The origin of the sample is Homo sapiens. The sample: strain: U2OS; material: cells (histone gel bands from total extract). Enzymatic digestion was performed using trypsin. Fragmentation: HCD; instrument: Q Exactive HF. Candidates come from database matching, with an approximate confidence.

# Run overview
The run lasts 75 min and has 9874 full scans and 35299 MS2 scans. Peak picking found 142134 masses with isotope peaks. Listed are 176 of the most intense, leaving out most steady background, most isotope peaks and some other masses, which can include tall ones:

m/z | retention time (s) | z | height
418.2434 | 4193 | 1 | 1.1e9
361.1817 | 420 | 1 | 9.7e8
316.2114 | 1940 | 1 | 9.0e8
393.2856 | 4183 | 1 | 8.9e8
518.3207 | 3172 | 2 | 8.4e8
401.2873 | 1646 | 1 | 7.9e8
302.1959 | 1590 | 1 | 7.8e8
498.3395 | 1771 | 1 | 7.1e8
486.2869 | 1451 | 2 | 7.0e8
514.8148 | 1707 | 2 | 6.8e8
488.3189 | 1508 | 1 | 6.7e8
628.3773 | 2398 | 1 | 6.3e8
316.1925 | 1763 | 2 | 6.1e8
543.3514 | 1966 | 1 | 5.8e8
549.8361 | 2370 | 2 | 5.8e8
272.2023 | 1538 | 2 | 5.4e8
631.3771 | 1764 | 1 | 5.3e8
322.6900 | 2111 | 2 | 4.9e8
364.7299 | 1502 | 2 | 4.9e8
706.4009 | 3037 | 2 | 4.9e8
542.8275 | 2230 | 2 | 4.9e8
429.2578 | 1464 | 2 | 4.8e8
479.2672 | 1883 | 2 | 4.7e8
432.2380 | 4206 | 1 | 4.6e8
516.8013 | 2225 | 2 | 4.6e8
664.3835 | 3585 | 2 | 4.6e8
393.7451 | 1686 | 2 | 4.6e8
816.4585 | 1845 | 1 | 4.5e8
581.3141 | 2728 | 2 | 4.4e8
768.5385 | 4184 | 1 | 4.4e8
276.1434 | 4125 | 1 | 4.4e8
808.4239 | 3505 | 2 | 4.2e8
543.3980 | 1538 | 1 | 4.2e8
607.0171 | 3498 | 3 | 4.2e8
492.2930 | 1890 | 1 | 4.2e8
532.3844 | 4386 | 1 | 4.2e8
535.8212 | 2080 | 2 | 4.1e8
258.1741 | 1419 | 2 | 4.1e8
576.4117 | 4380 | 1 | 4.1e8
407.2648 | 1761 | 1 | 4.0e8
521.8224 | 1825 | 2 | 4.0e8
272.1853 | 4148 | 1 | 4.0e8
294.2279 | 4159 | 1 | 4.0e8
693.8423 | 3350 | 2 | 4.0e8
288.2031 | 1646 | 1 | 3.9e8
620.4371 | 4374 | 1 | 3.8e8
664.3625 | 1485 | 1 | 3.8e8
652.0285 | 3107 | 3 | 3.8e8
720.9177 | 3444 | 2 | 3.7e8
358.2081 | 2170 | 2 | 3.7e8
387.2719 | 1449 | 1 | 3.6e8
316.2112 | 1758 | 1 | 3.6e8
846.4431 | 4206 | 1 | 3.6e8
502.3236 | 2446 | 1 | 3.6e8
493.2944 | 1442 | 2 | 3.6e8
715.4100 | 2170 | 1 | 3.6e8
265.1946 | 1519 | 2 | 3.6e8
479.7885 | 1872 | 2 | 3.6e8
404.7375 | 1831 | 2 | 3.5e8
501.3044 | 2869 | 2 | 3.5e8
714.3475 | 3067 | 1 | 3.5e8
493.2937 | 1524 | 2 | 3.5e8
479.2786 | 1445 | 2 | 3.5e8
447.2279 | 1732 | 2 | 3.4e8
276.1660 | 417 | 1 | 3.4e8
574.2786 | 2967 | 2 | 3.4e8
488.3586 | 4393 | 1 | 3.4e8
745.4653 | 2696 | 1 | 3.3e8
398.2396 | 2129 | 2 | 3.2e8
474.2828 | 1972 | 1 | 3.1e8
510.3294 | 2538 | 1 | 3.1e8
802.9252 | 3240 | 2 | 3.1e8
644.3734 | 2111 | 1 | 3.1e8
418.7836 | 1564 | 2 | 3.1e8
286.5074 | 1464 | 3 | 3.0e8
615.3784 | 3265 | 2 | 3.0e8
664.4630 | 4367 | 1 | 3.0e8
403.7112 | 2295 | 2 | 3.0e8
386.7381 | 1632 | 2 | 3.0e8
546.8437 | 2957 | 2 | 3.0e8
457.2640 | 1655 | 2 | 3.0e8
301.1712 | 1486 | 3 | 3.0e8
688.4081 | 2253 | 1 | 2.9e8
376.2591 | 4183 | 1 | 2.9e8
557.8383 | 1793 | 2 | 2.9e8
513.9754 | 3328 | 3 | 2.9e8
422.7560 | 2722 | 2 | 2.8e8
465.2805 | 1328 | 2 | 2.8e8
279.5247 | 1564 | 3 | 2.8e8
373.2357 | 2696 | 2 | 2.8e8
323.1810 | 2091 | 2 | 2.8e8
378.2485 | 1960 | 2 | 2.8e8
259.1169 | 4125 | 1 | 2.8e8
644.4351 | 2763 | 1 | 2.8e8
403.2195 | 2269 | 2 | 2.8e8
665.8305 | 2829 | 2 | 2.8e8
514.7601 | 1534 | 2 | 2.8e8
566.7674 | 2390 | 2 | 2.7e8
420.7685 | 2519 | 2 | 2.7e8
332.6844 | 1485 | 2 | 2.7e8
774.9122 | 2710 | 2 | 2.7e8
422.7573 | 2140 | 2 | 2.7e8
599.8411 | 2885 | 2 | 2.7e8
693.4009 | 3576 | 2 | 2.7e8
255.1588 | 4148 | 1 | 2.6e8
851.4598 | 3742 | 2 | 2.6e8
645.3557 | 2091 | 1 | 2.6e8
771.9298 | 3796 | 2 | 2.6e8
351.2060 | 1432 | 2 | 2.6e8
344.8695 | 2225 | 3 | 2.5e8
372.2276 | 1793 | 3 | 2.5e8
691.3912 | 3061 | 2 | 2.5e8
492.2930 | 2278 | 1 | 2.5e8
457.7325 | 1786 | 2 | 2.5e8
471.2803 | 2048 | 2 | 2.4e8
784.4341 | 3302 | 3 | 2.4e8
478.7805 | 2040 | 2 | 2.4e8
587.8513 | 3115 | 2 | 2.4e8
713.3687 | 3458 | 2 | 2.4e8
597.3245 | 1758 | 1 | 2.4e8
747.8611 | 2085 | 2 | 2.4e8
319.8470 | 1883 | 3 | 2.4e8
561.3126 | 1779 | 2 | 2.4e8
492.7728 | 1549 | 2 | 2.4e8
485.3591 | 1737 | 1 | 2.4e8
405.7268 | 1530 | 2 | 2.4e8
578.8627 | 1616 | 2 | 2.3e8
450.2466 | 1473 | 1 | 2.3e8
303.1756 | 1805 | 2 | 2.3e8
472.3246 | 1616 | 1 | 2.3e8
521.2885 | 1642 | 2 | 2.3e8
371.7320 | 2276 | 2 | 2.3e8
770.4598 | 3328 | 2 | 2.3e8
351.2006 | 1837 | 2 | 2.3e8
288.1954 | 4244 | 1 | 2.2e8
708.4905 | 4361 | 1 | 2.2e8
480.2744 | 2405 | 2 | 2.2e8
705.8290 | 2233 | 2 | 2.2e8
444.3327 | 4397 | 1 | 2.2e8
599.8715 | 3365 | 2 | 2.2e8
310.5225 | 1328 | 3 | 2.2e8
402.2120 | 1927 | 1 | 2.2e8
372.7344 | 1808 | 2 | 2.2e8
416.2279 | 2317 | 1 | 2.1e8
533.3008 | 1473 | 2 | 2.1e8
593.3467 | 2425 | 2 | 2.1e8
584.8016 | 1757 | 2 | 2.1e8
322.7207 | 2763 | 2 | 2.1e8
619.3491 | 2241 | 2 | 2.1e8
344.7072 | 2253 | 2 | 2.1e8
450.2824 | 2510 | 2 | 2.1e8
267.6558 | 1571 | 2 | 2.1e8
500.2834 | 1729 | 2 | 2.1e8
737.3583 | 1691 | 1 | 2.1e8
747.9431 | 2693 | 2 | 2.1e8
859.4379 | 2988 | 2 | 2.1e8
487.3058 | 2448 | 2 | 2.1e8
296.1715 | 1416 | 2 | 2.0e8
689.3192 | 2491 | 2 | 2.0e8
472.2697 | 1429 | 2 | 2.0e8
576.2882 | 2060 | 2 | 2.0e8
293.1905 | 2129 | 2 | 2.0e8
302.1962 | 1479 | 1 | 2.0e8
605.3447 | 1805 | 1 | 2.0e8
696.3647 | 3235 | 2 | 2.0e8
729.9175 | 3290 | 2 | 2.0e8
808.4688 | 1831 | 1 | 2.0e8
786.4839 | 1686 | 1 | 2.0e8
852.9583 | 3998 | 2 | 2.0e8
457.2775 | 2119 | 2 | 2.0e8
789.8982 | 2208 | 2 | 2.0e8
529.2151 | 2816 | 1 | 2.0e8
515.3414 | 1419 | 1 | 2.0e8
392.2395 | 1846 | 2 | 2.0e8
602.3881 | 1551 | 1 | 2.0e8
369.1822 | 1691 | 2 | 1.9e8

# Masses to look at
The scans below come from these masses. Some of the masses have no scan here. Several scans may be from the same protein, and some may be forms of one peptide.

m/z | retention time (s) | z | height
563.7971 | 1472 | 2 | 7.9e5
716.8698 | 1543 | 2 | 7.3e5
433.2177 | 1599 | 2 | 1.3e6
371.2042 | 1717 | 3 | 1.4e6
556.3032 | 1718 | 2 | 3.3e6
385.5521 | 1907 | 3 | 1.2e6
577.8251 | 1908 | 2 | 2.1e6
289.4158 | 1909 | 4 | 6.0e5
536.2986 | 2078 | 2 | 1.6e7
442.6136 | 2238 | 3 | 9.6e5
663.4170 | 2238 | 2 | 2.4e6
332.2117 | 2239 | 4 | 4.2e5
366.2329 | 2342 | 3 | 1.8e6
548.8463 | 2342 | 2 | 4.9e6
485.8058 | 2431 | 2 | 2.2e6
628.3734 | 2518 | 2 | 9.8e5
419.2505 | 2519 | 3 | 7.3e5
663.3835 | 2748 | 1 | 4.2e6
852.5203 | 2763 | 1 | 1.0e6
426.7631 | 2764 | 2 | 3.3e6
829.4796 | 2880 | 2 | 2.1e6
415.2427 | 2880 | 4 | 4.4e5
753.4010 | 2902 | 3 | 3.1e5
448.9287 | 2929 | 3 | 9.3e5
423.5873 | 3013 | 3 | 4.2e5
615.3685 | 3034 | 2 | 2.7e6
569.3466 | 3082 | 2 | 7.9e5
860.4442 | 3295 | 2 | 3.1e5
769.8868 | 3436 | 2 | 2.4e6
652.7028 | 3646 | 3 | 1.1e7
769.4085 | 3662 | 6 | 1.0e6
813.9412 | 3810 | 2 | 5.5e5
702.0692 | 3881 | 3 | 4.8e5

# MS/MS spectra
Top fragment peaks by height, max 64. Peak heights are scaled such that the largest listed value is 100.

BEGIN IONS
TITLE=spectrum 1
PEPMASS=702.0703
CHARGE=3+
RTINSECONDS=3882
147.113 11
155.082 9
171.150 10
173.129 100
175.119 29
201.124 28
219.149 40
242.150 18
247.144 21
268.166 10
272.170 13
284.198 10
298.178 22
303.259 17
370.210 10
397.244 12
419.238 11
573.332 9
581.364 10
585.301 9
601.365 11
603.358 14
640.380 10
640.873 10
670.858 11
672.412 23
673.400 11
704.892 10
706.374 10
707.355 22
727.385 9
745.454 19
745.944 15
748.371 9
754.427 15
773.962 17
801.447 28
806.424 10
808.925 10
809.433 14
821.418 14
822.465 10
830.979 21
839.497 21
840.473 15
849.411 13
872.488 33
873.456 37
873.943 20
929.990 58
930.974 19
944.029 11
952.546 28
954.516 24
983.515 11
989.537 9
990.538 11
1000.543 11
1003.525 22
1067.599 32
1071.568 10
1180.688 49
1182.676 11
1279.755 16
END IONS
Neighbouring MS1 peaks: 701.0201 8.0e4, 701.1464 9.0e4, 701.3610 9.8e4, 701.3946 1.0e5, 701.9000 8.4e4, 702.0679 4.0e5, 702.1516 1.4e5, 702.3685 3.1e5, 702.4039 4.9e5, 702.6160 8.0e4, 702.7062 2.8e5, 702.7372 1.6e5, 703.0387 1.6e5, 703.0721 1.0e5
Possible peptides: {"TVSGVNGPLVILDHVK[+56.0262]FPR": 0.90}
From: V-type proton ATPase subunit B, brain isoform (ATP6V1B2, P21281)
Assigned peaks: 175.119 y1, 272.170 y2, 419.238 y3, 603.358 y4, 839.497 y6, 954.516 y7, 1067.599 y8, 1180.688 y9, 1279.755 y10, 640.380 y10++, 745.454 y12++, 773.962 y13++, 830.979 y14++, 952.546 y17++, 201.124 b2, 822.465 y6-NH3, 944.029 y17-NH3++, 173.129 a2, 268.166 internal-GPL

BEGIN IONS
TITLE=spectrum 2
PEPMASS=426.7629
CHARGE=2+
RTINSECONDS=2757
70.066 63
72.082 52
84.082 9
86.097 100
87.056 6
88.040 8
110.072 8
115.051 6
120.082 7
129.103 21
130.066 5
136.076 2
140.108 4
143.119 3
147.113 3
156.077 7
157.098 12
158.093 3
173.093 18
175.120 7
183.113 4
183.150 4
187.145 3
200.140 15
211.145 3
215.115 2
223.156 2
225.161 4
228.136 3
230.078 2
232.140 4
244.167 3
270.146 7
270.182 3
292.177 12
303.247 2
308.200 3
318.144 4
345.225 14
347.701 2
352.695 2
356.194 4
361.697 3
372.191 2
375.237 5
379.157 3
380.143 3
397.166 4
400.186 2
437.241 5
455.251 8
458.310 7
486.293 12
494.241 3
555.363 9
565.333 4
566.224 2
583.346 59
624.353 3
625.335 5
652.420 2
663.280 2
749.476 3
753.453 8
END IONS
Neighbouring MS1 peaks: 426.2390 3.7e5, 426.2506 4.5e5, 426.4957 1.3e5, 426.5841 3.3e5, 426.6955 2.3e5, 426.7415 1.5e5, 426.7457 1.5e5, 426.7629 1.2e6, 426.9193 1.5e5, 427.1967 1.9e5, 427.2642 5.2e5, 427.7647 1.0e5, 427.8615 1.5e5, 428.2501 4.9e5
Possible peptides: {"VGLPPLEK": 0.98}
From: Trifunctional enzyme subunit beta, mitochondrial (HADHB, P55084)
Assigned peaks: 147.113 y1, 486.293 y4, 583.346 y5, 292.177 y5++, 753.453 y7, 157.098 b2, 270.182 b3, 565.333 y5-H2O, 129.103 a2, 183.150 internal-LP-CO, 211.145 internal-LP, 308.200 internal-LPP, 437.241 internal-PPLE, 70.066 imm(P), 72.082 imm(V), 84.082 imm(K-NH3), 86.097 imm(L/I)

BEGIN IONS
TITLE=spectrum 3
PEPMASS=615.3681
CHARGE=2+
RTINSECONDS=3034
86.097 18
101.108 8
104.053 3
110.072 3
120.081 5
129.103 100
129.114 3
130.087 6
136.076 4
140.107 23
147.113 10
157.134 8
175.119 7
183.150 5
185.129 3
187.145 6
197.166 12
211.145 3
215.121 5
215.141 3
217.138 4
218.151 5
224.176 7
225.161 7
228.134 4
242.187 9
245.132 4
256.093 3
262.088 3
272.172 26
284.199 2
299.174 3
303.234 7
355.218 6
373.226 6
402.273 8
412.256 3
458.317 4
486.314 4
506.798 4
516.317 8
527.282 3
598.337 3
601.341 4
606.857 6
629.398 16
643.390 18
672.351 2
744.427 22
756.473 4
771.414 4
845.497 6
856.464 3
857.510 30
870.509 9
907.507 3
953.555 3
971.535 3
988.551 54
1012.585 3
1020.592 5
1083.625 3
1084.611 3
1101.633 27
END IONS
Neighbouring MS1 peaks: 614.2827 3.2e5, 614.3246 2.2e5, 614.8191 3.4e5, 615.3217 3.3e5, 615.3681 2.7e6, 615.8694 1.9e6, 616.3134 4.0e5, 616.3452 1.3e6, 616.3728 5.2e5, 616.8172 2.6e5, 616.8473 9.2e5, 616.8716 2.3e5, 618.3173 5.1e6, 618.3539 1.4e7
Possible peptides: {"KLMLDLNK[+56.0262]AK": 0.90}
From: Trifunctional enzyme subunit beta, mitochondrial (HADHB, P55084)
Assigned peaks: 147.113 y1, 218.151 y2, 402.273 y3, 516.317 y4, 629.398 y5, 744.427 y6, 857.510 y7, 988.551 y8, 1101.633 y9, 242.187 b2, 373.226 b3, 486.314 b4, 601.341 b5, 1012.585 b8, 506.798 b8++, 1083.625 b9, 129.103 y1-H2O, 130.087 y1-NH3, 971.535 y8-NH3, 1084.611 y9-NH3, 224.176 b2-H2O, 225.161 b2-NH3, 355.218 b3-H2O, 101.108 a1, 458.317 a4, 606.857 prec-NH3++, 217.138 internal-LM-CO, 228.134 internal-LN, 245.132 internal-LM, 299.174 internal-NK[+56.0262], 412.256 internal-LNK[+56.0262], 527.282 internal-DLNK[+56.0262], 86.097 imm(L/I), 104.053 imm(M)

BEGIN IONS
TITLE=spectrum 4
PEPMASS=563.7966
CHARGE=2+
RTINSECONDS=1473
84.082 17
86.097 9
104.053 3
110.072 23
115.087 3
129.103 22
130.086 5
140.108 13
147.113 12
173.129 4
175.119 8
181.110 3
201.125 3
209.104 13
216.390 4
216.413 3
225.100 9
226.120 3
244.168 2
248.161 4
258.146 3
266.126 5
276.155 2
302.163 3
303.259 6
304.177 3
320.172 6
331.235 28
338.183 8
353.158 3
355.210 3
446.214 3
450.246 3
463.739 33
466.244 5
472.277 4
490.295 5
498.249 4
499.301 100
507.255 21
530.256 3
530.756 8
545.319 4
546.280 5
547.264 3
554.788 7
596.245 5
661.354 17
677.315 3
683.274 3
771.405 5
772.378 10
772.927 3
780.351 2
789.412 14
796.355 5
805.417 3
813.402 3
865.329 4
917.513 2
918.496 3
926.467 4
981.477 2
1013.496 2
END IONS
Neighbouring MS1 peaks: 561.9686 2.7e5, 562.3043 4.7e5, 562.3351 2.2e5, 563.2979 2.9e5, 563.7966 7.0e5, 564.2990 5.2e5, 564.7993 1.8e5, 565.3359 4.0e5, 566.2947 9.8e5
Possible peptides: {"ISHQSQDK[+56.0262]K": 0.90}
From: 14 kDa phosphohistidine phosphatase (PHPT1, Q9NRX4)
Assigned peaks: 147.113 y1, 331.235 y2, 661.354 y5, 789.412 y6, 926.467 y7, 463.739 y7++, 1013.496 y8, 507.255 y8++, 201.125 b2, 338.183 b3, 466.244 b4, 796.355 b7, 129.103 y1-H2O, 130.086 y1-NH3, 771.405 y6-H2O, 772.378 y6-NH3, 498.249 y8-H2O++, 320.172 b3-H2O, 173.129 a2, 554.788 prec-H2O++, 225.100 internal-SH, 266.126 internal-HQ, 353.158 internal-SHQ, 84.082 imm(K-NH3), 86.097 imm(L/I), 110.072 imm(H)

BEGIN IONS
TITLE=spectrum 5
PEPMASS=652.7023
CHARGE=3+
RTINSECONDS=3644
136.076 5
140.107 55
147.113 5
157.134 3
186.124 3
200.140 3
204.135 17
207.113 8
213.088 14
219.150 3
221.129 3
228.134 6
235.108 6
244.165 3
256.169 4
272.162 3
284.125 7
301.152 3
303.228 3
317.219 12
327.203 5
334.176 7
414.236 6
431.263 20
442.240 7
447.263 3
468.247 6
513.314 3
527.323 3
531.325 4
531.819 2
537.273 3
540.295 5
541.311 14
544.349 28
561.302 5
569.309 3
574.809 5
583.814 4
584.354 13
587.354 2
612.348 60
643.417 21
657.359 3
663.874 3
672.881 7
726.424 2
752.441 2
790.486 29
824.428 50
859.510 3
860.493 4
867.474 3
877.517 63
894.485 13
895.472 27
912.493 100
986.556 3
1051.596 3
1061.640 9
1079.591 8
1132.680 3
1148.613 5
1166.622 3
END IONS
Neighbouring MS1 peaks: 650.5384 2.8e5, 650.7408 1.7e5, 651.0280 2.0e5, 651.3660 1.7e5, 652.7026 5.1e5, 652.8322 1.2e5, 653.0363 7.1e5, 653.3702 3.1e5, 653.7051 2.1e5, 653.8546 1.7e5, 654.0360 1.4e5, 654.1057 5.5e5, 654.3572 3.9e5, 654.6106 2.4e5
Possible peptides: {"VRGEVAPDAK[+56.0262]SFVLNLGK": 0.90}
From: Galectin-1 (LGALS1, P09382)
Assigned peaks: 147.113 y1, 204.135 y2, 317.219 y3, 431.263 y4, 544.349 y5, 643.417 y6, 790.486 y7, 877.517 y8, 1061.640 y9, 531.325 y9++, 1132.680 y10, 672.881 y12++, 442.240 b4, 541.311 b5, 612.348 b6, 824.428 b8, 895.472 b9, 1079.591 b10, 540.295 b10++, 1166.622 b11, 583.814 b11++, 186.124 y2-H2O, 414.236 y4-NH3, 527.323 y5-NH3, 859.510 y8-H2O, 860.493 y8-NH3, 663.874 y12-H2O++, 1148.613 b11-H2O, 574.809 b11-H2O++, 513.314 a5, 584.354 a6, 867.474 a9, 1051.596 a10, 200.140 internal-LN-CO, 207.113 internal-SF-CO, 213.088 internal-PD, 228.134 internal-LN, 235.108 internal-SF, 244.165 internal-K[+56.0262]S-CO, 256.169 internal-AK[+56.0262], 272.162 internal-K[+56.0262]S, 284.125 internal-APD, 327.203 internal-VLN, 334.176 internal-SFV, 447.263 internal-SFVL, 468.247 internal-PDAK[+56.0262]

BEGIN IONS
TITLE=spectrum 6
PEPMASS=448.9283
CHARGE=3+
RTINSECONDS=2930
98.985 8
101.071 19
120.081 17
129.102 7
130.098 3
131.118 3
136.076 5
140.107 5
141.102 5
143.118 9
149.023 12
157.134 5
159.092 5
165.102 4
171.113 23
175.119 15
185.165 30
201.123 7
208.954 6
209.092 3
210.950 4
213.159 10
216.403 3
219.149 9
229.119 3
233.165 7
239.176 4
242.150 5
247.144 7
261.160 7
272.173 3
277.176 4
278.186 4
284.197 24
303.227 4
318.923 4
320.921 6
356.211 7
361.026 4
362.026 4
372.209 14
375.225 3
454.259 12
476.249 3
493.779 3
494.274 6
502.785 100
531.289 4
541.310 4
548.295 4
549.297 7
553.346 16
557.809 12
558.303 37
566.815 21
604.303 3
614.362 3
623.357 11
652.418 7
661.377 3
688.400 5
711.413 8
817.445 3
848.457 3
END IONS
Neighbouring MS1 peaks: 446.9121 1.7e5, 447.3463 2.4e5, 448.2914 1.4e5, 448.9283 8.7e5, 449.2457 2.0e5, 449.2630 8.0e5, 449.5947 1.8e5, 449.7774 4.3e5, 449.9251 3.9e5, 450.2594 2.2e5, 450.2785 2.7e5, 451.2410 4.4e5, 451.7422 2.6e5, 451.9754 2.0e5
Possible peptides: {"VLQPGTALFSRR": 0.99}
From: Guanine nucleotide exchange factor MSS4 (RABIF, P47224)
Assigned peaks: 175.119 y1, 375.225 y6++, 454.259 y8++, 502.785 y9++, 566.815 y10++, 623.357 y11++, 213.159 b2, 548.295 y4-NH3, 661.377 y5-NH3, 493.779 y9-H2O++, 494.274 y9-NH3++, 557.809 y10-H2O++, 558.303 y10-NH3++, 185.165 a2, 233.165 internal-LF-CO, 242.150 internal-LQ, 261.160 internal-LF, 101.071 imm(Q), 120.081 imm(F)

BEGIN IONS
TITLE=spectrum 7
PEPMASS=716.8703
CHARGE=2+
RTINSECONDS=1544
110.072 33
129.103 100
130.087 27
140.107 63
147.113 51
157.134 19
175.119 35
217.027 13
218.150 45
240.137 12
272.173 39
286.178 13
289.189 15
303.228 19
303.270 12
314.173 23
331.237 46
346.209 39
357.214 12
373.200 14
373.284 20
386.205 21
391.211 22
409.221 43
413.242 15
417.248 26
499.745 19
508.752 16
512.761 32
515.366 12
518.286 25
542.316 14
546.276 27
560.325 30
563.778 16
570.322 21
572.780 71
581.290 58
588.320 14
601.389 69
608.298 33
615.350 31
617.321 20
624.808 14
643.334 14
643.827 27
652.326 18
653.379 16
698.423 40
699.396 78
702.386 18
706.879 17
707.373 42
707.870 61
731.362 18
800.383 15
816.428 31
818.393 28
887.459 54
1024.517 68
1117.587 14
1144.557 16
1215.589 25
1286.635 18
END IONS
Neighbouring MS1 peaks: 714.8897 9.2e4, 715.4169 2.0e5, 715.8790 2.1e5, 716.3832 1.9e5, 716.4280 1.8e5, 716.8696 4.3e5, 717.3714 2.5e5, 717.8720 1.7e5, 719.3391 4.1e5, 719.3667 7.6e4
Possible peptides: {"K[+56.0262]SHHANSPTAGAAK": 0.80, "[+56.0262]-KSHHANSPTAGAAK": 0.05}
From: Microtubule-associated protein RP/EB family member 2 (MAPRE2, Q15555)
Assigned peaks (first sequence): 147.113 y1, 218.150 y2, 289.189 y3, 346.209 y4, 417.248 y5, 518.286 y6, 615.350 y7, 702.386 y8, 816.428 y9, 887.459 y10, 1024.517 y11, 512.761 y11++, 581.290 y12++, 624.808 y13++, 409.221 b3, 546.276 b4, 617.321 b5, 731.362 b6, 818.393 b7, 508.752 b9++, 1144.557 b11, 572.780 b11++, 1215.589 b12, 608.298 b12++, 1286.635 b13, 643.827 b13++, 129.103 y1-H2O, 130.087 y1-NH3, 391.211 b3-H2O, 800.383 b7-H2O, 499.745 b9-H2O++, 563.778 b11-H2O++, 157.134 a1, 707.870 prec-H2O++, 110.072 imm(H)

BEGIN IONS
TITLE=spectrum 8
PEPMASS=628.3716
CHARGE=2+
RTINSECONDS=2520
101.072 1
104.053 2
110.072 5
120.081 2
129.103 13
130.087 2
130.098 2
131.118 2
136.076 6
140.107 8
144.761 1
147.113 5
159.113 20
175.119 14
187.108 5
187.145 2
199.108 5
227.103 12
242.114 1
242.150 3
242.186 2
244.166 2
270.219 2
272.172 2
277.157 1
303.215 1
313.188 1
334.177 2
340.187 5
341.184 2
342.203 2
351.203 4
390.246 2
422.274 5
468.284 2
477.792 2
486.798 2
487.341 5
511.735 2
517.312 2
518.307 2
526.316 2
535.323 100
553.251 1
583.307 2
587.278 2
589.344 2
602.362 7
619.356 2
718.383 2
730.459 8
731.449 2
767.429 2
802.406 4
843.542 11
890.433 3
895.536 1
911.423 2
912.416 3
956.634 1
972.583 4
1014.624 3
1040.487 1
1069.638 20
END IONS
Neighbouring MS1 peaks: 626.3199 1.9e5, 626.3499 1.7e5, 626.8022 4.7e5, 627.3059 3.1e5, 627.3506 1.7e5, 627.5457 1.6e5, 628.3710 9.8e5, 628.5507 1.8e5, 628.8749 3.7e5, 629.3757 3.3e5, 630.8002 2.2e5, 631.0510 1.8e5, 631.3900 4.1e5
Possible peptides: {"SVPELKDALKR": 0.99}
From: Ubiquitin carboxyl-terminal hydrolase 14 (USP14, P54578)
Assigned peaks: 175.119 y1, 303.215 y2, 487.341 y4, 602.362 y5, 730.459 y6, 843.542 y7, 422.274 y7++, 972.583 y8, 486.798 y8++, 1069.638 y9, 535.323 y9++, 187.108 b2, 477.792 y8-H2O++, 526.316 y9-H2O++, 159.113 a2, 199.108 internal-PE-CO, 227.103 internal-PE, 242.186 internal-LK, 340.187 internal-PEL, 468.284 internal-PELK, 583.307 internal-PELKD

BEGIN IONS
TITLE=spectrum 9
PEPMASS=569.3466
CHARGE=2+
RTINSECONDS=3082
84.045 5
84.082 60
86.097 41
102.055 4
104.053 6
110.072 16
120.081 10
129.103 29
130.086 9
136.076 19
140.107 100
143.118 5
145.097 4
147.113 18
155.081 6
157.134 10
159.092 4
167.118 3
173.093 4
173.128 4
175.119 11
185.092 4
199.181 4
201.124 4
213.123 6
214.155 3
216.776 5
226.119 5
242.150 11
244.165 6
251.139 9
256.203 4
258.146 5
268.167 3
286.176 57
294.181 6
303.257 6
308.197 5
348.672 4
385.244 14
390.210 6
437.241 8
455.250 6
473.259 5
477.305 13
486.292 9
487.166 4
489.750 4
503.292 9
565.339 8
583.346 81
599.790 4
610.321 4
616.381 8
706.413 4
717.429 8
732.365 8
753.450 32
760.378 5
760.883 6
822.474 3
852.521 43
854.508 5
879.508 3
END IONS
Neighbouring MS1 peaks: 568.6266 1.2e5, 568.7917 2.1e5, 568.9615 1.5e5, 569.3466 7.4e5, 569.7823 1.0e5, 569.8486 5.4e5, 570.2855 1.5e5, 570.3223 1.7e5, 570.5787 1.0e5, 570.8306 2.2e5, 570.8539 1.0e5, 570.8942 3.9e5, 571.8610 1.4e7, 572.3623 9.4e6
Relative to scan 2, this peptide measures about 285.17 Da heavier. Shared peaks include that scan's y1, y4, y5 and y7.
Possible peptides: {"TK[+56.0262]VGLPPLEK": 0.90}
From: Trifunctional enzyme subunit beta, mitochondrial (HADHB, P55084)
Assigned peaks: 147.113 y1, 486.292 y4, 583.346 y5, 753.450 y7, 852.521 y8, 286.176 b2, 385.244 b3, 129.103 y1-H2O, 130.086 y1-NH3, 258.146 y2-H2O, 565.339 y5-H2O, 268.167 b2-H2O, 308.197 internal-LPP, 437.241 internal-PPLE, 84.045 imm(E-H2O), 84.082 imm(K-NH3), 86.097 imm(L/I), 102.055 imm(E)

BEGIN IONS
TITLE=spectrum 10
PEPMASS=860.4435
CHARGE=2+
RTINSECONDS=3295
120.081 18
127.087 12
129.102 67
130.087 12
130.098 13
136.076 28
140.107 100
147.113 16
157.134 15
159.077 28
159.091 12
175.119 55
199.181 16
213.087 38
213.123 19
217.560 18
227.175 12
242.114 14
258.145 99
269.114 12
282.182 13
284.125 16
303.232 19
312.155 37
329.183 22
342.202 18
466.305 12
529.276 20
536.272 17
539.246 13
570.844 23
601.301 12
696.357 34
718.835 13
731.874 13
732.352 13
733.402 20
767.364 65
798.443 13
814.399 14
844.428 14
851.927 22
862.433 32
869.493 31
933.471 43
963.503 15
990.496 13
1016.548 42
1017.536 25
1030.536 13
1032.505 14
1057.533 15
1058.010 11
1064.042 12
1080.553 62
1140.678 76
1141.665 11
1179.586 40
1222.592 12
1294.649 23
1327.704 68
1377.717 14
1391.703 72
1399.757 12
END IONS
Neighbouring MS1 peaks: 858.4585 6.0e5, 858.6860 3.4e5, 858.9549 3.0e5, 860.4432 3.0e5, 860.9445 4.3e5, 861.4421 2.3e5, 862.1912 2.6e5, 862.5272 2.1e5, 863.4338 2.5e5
Possible peptides: {"TGVAPDVFAENM[+15.9949]K[+56.0262]LR": 0.90}
From: Hydroxymethylglutaryl-CoA synthase, cytoplasmic (HMGCS1, Q01581)
Assigned peaks: 175.119 y1, 733.402 y5, 1080.553 y8, 1294.649 y10, 1391.703 y11, 696.357 y11++, 731.874 y12++, 159.077 b2, 258.145 b3, 329.183 b4, 798.443 y6-CH4SO, 1016.548 y8-CH4SO, 1327.704 y11-CH4SO, 851.927 prec-NH3++, 284.125 internal-APD, 312.155 internal-PDV, 120.081 imm(F)

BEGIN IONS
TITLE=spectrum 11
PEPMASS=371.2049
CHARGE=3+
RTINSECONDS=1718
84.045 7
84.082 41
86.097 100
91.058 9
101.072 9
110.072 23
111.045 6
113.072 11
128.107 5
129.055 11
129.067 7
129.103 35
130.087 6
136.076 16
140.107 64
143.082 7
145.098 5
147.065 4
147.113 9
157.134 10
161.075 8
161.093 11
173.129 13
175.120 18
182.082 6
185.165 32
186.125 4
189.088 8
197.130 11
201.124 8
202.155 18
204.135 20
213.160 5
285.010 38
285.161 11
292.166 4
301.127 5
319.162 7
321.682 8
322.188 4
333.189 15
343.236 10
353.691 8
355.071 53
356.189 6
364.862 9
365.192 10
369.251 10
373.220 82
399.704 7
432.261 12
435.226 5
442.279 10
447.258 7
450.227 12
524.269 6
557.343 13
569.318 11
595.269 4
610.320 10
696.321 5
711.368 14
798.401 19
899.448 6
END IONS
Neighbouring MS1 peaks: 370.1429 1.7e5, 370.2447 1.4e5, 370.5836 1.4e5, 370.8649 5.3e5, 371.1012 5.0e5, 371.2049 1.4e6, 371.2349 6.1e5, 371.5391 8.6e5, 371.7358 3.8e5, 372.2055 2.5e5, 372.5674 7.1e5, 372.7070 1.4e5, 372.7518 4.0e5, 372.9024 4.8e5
Possible peptides: {"IVTSTYKDGK": 0.99}
From: Cathepsin Z (CTSZ, Q9UBR2)
Assigned peaks: 147.113 y1, 204.135 y2, 319.162 y3, 447.258 y4, 610.320 y5, 711.368 y6, 356.189 y6++, 798.401 y7, 399.704 y7++, 899.448 y8, 450.227 y8++, 213.160 b2, 129.103 y1-H2O, 130.087 y1-NH3, 186.125 y2-H2O, 185.165 a2, 84.082 imm(K-NH3), 86.097 imm(L/I), 136.076 imm(Y)

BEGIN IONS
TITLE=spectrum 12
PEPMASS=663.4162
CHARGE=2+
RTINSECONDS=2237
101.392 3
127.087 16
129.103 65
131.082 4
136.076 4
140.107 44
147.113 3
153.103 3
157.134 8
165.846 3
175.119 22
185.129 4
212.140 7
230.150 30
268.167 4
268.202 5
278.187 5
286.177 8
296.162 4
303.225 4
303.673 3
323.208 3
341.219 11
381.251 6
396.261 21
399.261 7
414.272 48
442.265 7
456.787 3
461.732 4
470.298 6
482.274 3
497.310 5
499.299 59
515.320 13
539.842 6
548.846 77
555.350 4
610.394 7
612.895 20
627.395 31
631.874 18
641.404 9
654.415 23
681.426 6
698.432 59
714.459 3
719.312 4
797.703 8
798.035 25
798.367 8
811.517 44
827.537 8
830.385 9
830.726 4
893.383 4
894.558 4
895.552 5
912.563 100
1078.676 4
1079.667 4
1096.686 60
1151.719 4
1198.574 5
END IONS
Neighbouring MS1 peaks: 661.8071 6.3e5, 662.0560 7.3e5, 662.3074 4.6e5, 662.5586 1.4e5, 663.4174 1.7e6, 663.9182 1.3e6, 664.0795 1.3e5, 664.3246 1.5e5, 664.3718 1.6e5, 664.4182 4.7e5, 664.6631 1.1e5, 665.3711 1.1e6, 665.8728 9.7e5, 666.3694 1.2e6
Possible peptides: {"TKK[+56.0262]TLAKPNIR": 0.90}
From: Trifunctional enzyme subunit beta, mitochondrial (HADHB, P55084)
Assigned peaks: 175.119 y1, 499.299 y4, 627.395 y5, 698.432 y6, 811.517 y7, 912.563 y8, 456.787 y8++, 1096.686 y9, 548.846 y9++, 612.895 y10++, 230.150 b2, 414.272 b3, 515.320 b4, 827.537 b7, 1151.719 b10, 482.274 y4-NH3, 894.558 y8-H2O, 1078.676 y9-H2O, 1079.667 y9-NH3, 539.842 y9-H2O++, 212.140 b2-H2O, 396.261 b3-H2O, 497.310 b4-H2O, 610.394 b5-H2O, 681.426 b6-H2O, 341.219 b6-H2O++, 654.415 prec-H2O++, 157.134 internal-LA-CO, 185.129 internal-LA, 268.167 internal-K[+56.0262]T-H2O, 286.177 internal-K[+56.0262]T, 381.251 internal-K[+56.0262]TL-H2O, 399.261 internal-K[+56.0262]TL, 470.298 internal-K[+56.0262]TLA

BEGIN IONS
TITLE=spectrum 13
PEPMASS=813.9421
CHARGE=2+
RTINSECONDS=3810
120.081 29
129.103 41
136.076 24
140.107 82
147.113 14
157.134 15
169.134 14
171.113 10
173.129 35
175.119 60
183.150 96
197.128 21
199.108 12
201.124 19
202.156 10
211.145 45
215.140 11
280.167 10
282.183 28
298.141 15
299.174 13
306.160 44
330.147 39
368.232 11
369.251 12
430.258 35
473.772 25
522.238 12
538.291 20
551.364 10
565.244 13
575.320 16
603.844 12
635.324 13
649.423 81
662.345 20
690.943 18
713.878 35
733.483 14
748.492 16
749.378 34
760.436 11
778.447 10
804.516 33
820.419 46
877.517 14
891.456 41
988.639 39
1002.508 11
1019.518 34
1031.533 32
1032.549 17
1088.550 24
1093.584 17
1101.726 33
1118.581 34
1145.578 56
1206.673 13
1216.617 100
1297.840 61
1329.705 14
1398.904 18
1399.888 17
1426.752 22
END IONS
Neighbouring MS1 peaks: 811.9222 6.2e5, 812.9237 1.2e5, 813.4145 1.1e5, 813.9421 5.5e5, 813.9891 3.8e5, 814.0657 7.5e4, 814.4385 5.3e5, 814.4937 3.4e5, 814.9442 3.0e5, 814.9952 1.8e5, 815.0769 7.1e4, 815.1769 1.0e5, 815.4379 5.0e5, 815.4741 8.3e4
Possible peptides: {"TVPIAGGPWLITDMR": 0.90}
From: Suppressor of fused homolog (SUFU, Q9UMX1)
Assigned peaks: 175.119 y1, 306.160 y2, 522.238 y4, 635.324 y5, 1031.533 y8, 1088.550 y9, 1145.578 y10, 1216.617 y11, 1329.705 y12, 1426.752 y13, 713.878 y13++, 201.124 b2, 1206.673 b12, 280.167 b3-H2O, 173.129 a2, 282.183 internal-PIA, 299.174 internal-IAGG

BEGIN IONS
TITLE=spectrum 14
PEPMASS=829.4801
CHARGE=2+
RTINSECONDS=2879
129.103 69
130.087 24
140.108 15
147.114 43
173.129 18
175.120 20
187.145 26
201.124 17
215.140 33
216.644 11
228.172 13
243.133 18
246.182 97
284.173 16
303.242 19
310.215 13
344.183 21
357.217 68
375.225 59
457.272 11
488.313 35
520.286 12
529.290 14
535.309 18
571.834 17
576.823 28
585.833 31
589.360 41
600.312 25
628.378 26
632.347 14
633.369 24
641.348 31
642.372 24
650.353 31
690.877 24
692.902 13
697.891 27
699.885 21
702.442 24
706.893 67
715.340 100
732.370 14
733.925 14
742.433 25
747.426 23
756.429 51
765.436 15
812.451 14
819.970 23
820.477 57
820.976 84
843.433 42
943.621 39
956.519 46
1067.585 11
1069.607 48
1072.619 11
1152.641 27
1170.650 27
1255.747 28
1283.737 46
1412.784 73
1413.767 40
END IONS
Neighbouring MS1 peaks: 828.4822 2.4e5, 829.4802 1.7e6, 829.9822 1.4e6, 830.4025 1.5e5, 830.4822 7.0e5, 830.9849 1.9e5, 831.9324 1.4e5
Possible peptides: {"SIRNEDKILTIEVK": 0.99}
From: DnaJ homolog subfamily B member 1 (DNAJB1, P25685)
Assigned peaks: 147.114 y1, 246.182 y2, 375.225 y3, 488.313 y4, 589.360 y5, 702.442 y6, 943.621 y8, 201.124 b2, 600.312 b5, 715.340 b6, 843.433 b7, 956.519 b8, 1069.607 b9, 535.309 b9++, 1170.650 b10, 585.833 b10++, 1283.737 b11, 642.372 b11++, 1412.784 b12, 706.893 b12++, 756.429 b13++, 129.103 y1-H2O, 130.087 y1-NH3, 228.172 y2-H2O, 357.217 y3-H2O, 1152.641 b10-H2O, 576.823 b10-H2O++, 633.369 b11-H2O++, 697.891 b12-H2O++, 747.426 b13-H2O++, 173.129 a2, 1255.747 a11, 820.477 prec-H2O++, 820.976 prec-NH3++, 187.145 internal-LT-CO, 215.140 internal-LT, 243.133 internal-IE, 344.183 internal-TIE

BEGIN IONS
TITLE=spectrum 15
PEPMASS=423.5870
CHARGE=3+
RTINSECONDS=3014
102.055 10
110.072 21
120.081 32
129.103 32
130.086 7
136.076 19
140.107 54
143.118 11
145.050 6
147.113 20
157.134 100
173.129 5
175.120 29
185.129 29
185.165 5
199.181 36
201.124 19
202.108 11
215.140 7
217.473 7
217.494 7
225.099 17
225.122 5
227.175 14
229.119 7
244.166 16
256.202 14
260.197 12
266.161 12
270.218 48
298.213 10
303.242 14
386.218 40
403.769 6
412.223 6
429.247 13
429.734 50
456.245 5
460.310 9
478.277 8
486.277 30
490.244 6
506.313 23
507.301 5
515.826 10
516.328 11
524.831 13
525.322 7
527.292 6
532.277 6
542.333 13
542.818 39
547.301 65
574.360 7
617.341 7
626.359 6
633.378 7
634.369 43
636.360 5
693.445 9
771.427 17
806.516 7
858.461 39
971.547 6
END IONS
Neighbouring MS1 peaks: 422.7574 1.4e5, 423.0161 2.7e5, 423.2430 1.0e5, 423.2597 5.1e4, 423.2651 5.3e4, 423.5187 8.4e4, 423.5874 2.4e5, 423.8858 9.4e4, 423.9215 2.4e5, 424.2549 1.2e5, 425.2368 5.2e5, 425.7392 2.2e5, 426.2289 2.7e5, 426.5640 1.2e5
Possible peptides: {"ALLLSHQFK[+56.0262]R": 0.85}
From: Transmembrane protein 201 (TMEM201, Q5SNT2)
Assigned peaks: 175.120 y1, 506.313 y3, 634.369 y4, 771.427 y5, 386.218 y5++, 858.461 y6, 429.734 y6++, 971.547 y7, 486.277 y7++, 542.818 y8++, 185.129 b2, 298.213 b3, 617.341 y4-NH3, 157.134 a2, 270.218 a3, 173.129 internal-LS-CO, 199.181 internal-LL-CO, 201.124 internal-LS, 225.099 internal-SH, 227.175 internal-LL, 110.072 imm(H), 120.081 imm(F)

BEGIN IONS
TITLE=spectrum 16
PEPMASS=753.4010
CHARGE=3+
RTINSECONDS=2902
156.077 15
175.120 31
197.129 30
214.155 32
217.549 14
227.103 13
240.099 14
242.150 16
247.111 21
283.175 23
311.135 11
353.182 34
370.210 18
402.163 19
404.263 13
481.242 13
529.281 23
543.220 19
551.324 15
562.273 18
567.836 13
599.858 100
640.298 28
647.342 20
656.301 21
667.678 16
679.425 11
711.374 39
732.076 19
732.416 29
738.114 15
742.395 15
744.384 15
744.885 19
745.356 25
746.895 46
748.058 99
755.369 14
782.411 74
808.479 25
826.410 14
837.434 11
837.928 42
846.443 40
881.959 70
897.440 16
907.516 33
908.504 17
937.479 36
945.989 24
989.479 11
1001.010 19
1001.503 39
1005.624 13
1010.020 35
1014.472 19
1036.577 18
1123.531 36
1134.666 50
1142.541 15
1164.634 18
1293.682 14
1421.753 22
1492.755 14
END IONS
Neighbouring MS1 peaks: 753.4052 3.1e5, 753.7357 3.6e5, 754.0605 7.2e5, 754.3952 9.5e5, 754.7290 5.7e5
Possible peptides: {"KVPRLPATAAEPEAAVISNGEH as its M+1 isotope": 0.90}
From: Hydroxymethylglutaryl-CoA synthase, cytoplasmic (HMGCS1, Q01581)
Assigned peaks: 156.077 y1, 543.220 y5, 656.301 y6, 755.369 y7, 826.410 y8, 897.440 y9, 1123.531 y11, 562.273 y11++, 1005.624 b10, 1134.666 b11, 567.836 b11++

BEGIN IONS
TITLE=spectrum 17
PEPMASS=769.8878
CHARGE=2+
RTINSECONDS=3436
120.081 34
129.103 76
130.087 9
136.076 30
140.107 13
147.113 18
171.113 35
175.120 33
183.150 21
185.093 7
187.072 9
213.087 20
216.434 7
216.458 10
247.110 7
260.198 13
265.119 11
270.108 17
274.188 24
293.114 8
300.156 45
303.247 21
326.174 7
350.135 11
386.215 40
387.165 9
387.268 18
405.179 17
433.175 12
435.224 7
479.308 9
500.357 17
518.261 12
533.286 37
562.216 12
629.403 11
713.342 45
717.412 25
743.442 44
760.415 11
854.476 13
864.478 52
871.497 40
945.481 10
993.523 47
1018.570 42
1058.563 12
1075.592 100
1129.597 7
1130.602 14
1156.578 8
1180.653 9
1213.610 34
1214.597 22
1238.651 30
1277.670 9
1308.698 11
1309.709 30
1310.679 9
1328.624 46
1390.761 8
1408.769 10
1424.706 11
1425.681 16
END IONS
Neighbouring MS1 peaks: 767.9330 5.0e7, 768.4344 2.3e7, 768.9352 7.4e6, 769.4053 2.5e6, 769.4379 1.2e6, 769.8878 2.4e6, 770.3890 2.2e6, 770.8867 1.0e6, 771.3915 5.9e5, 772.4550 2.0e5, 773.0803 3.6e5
Possible peptides: {"LPDGYEFK[+56.0262]FPNR": 0.90}
From: Galectin-1 (LGALS1, P09382)
Assigned peaks: 175.120 y1, 386.215 y3, 533.286 y4, 717.412 y5, 864.478 y6, 993.523 y7, 1156.578 y8, 1213.610 y9, 1328.624 y10, 1425.681 y11, 713.342 y11++, 326.174 b3, 183.150 a2, 270.108 internal-PDG, 350.135 internal-GYE, 433.175 internal-PDGY, 562.216 internal-PDGYE, 120.081 imm(F), 136.076 imm(Y)

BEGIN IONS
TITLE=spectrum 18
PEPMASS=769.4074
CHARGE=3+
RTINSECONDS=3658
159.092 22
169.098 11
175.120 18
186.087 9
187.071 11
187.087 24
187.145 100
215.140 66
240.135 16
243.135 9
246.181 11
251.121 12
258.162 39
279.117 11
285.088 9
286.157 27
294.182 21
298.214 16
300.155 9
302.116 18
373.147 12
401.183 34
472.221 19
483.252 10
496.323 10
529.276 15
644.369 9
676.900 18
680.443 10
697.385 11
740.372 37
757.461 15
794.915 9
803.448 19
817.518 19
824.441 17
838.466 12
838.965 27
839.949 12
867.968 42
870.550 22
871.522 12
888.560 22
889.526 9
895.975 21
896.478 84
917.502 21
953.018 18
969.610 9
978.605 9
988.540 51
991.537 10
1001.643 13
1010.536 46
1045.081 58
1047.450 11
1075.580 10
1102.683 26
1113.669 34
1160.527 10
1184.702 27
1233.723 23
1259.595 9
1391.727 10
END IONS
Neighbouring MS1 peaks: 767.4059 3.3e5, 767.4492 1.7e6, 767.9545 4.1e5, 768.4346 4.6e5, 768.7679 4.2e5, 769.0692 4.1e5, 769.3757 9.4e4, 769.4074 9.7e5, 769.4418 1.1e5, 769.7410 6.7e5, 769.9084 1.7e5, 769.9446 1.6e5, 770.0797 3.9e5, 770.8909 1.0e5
Possible peptides: {"VWDAVSGDELMTLAHK[+56.0262]HIVK as its M+1 isotope": 0.90}
From: Serine-threonine kinase receptor-associated protein (STRAP, Q9Y3F4)
Assigned peaks: 246.181 y2, 496.323 y4, 680.443 y5, 817.518 y6, 1001.643 y8, 1102.683 y9, 1233.723 y10, 824.441 y14++, 867.968 y15++, 917.502 y16++, 953.018 y17++, 1010.536 y18++, 286.157 b2, 401.183 b3, 472.221 b4, 871.522 y7-NH3, 258.162 a2, 159.092 imm(W)

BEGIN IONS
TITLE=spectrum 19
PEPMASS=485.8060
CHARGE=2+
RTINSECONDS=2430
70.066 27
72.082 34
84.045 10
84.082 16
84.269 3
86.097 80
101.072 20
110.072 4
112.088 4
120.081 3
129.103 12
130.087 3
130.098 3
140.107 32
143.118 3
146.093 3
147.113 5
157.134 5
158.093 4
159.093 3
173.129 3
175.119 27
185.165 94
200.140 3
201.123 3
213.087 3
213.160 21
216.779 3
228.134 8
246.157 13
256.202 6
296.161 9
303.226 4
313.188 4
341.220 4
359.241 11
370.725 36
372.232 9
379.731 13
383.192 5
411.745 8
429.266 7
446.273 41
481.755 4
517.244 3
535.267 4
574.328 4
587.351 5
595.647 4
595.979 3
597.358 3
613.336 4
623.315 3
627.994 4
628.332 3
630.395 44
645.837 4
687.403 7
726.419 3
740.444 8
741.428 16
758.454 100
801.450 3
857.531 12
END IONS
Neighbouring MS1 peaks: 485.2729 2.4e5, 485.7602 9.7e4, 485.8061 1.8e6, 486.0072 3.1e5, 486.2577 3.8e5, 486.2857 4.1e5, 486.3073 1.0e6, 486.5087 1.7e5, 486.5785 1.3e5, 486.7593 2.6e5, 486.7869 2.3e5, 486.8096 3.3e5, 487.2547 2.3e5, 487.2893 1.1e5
Possible peptides: {"LVQK[+56.0262]SLAR": 0.90}
From: Hydroxymethylglutaryl-CoA synthase, cytoplasmic (HMGCS1, Q01581)
Assigned peaks: 175.119 y1, 246.157 y2, 359.241 y3, 446.273 y4, 630.395 y5, 758.454 y6, 379.731 y6++, 857.531 y7, 429.266 y7++, 213.160 b2, 341.220 b3, 158.093 y1-NH3, 740.444 y6-H2O, 741.428 y6-NH3, 370.725 y6-H2O++, 185.165 a2, 173.129 internal-SL-CO, 200.140 internal-VQ-CO, 201.123 internal-SL, 228.134 internal-VQ, 313.188 internal-QK[+56.0262], 72.082 imm(V), 84.045 imm(Q-NH3), 86.097 imm(L/I), 101.072 imm(Q), 112.088 imm(R-NH3)

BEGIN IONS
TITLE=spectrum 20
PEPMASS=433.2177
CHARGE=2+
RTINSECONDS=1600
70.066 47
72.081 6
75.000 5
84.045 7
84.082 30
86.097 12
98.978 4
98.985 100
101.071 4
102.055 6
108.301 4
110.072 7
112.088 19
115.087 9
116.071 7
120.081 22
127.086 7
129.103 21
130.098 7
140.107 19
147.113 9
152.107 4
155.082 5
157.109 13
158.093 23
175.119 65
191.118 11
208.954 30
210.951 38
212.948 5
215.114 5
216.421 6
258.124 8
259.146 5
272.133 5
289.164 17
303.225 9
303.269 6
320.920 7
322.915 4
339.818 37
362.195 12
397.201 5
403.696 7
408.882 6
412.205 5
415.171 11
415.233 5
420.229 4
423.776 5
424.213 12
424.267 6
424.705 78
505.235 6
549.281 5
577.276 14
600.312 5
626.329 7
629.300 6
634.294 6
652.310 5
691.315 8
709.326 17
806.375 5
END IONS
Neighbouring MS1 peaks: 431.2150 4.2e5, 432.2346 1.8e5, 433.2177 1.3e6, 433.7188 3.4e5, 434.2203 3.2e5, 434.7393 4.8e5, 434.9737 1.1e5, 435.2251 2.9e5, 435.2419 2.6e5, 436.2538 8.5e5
Possible peptides: {"RGFSEGGR": 0.99}
From: Sarcoplasmic/endoplasmic reticulum calcium ATPase regulator ARLN (ARLN, Q8WVX3)
Assigned peaks: 175.119 y1, 289.164 y3, 505.235 y5, 652.310 y6, 709.326 y7, 577.276 b5, 634.294 b6, 691.315 b7, 157.109 y1-H2O, 158.093 y1-NH3, 215.114 y2-NH3, 272.133 y3-NH3, 549.281 a5, 424.213 prec-H2O++, 424.705 prec-NH3++, 84.045 imm(E-H2O), 102.055 imm(E), 112.088 imm(R-NH3), 120.081 imm(F)

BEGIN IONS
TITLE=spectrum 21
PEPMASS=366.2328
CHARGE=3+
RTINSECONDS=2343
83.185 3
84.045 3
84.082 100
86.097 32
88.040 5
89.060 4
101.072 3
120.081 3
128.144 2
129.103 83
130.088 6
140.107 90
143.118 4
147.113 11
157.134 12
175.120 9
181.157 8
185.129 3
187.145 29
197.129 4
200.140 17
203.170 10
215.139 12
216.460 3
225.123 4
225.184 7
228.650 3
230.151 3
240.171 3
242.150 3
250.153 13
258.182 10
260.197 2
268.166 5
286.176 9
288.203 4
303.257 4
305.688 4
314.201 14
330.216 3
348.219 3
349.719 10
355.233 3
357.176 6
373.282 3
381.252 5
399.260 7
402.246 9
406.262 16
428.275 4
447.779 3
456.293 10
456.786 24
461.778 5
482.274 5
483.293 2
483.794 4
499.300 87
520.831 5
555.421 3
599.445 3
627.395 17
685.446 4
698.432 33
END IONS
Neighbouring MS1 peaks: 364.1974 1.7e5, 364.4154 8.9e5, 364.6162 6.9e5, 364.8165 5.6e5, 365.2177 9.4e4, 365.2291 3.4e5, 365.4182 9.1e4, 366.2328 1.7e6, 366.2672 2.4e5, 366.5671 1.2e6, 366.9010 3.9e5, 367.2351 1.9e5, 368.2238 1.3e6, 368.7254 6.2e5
Relative to scan 12, the neutral mass is about 229.14 Da lighter. The peaks in common include that scan's y1, y4, y5, y6 and y8++. Moved by the same mass: scan 12's b4 to 286.176 (b2 here).
Possible peptides: {"K[+56.0262]TLAKPNIR": 0.90}
From: Trifunctional enzyme subunit beta, mitochondrial (HADHB, P55084)
Assigned peaks: 175.120 y1, 288.203 y2, 402.246 y3, 499.300 y4, 250.153 y4++, 627.395 y5, 314.201 y5++, 698.432 y6, 349.719 y6++, 406.262 y7++, 456.786 y8++, 286.176 b2, 399.260 b3, 482.274 y4-NH3, 305.688 y5-NH3++, 447.779 y8-H2O++, 268.166 b2-H2O, 381.252 b3-H2O, 157.134 a1, 258.182 a2, 185.129 internal-LA, 187.145 internal-TL-CO, 197.129 internal-TL-H2O, 200.140 internal-AK, 215.139 internal-TL, 84.082 imm(K-NH3), 86.097 imm(L/I)

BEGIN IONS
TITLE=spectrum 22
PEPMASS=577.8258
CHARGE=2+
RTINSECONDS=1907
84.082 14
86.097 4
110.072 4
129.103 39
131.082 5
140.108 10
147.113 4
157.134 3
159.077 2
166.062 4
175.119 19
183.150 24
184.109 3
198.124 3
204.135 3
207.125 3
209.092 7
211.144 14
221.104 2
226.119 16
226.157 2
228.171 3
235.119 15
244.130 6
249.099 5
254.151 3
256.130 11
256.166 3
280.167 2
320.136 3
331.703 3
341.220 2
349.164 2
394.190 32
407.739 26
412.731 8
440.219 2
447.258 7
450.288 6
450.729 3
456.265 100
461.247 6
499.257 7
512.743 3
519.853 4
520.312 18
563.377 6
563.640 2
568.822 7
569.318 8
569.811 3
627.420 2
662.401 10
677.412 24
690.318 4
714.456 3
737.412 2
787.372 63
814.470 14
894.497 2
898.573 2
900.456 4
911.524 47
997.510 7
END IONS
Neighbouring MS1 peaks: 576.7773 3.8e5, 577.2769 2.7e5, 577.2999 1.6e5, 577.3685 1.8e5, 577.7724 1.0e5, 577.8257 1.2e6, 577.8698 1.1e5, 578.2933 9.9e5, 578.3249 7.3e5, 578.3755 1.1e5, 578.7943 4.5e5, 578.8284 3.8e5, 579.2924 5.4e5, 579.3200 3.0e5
Possible peptides: {"DKPHNIFKR": 0.99}
From: DnaJ homolog subfamily B member 1 (DNAJB1, P25685)
Assigned peaks: 175.119 y1, 450.288 y3, 677.412 y5, 814.470 y6, 407.739 y6++, 911.524 y7, 456.265 y7++, 520.312 y8++, 244.130 b2, 894.497 y7-NH3, 226.119 b2-H2O, 568.822 prec-H2O++, 569.318 prec-NH3++, 207.125 internal-PH-CO, 226.157 internal-KP, 235.119 internal-PH, 349.164 internal-PHN, 737.412 internal-PHNIFK, 84.082 imm(K-NH3), 86.097 imm(L/I), 110.072 imm(H)

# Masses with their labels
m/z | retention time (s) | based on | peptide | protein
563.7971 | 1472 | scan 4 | ISHQSQDK[+56.0262]K | PHPT1
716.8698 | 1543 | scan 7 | K[+56.0262]SHHANSPTAGAAK (site uncertain) | MAPRE2
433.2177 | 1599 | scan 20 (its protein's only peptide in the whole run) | RGFSEGGR | ARLN (rests on one peptide)
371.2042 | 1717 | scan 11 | IVTSTYKDGK | CTSZ
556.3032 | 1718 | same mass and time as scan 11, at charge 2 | IVTSTYKDGK | CTSZ
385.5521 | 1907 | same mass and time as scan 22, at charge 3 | DKPHNIFKR | DNAJB1
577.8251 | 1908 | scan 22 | DKPHNIFKR | DNAJB1
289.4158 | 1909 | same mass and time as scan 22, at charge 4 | DKPHNIFKR | DNAJB1
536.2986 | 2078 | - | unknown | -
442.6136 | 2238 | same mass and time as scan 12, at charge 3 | TKK[+56.0262]TLAKPNIR | HADHB
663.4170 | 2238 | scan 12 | TKK[+56.0262]TLAKPNIR | HADHB
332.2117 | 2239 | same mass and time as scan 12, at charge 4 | TKK[+56.0262]TLAKPNIR | HADHB
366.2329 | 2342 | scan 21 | K[+56.0262]TLAKPNIR | HADHB
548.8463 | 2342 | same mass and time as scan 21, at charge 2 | K[+56.0262]TLAKPNIR | HADHB
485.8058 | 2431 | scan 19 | LVQK[+56.0262]SLAR | HMGCS1
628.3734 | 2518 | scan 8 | SVPELKDALKR | USP14
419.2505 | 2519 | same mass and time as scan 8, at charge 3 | SVPELKDALKR | USP14
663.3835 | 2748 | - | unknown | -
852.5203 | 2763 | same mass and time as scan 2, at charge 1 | VGLPPLEK | HADHB
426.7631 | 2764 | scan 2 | VGLPPLEK | HADHB
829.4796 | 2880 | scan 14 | SIRNEDKILTIEVK | DNAJB1
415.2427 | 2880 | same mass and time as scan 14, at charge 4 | SIRNEDKILTIEVK | DNAJB1
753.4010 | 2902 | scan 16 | KVPRLPATAAEPEAAVISNGEH as its M+1 isotope | HMGCS1
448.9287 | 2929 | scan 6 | VLQPGTALFSRR | RABIF
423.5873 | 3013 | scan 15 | ALLLSHQFK[+56.0262]R | TMEM201
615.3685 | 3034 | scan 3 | KLMLDLNK[+56.0262]AK | HADHB
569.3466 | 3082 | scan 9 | TK[+56.0262]VGLPPLEK | HADHB
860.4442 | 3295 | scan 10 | TGVAPDVFAENM[+15.9949]K[+56.0262]LR | HMGCS1
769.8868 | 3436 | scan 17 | LPDGYEFK[+56.0262]FPNR | LGALS1
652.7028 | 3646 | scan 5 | VRGEVAPDAK[+56.0262]SFVLNLGK | LGALS1
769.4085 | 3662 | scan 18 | VWDAVSGDELMTLAHK[+56.0262]HIVK as its M+1 isotope | STRAP
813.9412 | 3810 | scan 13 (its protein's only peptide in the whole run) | TVPIAGGPWLITDMR | SUFU (rests on one peptide)
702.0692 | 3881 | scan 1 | TVSGVNGPLVILDHVK[+56.0262]FPR | ATP6V1B2

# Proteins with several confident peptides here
- Scans 2, 3, 9, 12 and 21: 5 peptides of Trifunctional enzyme subunit beta, mitochondrial (HADHB, P55084). These scans cover residues 42-52, 181-190 and 407-416 of its 474 residues.
- Scans 5 and 17: 2 peptides of Galectin-1 (LGALS1, P09382). These scans cover residues 20-37 and 101-112 of its 135 residues.
- Scans 10, 16 and 19: 3 peptides of Hydroxymethylglutaryl-CoA synthase, cytoplasmic (HMGCS1, Q01581). These scans cover residues 270-277, 416-430 and 499-520 of its 520 residues.
- Scans 14 and 22: 2 peptides of DnaJ homolog subfamily B member 1 (DNAJB1, P25685). These scans cover residues 196-209 and 241-249 of its 340 residues.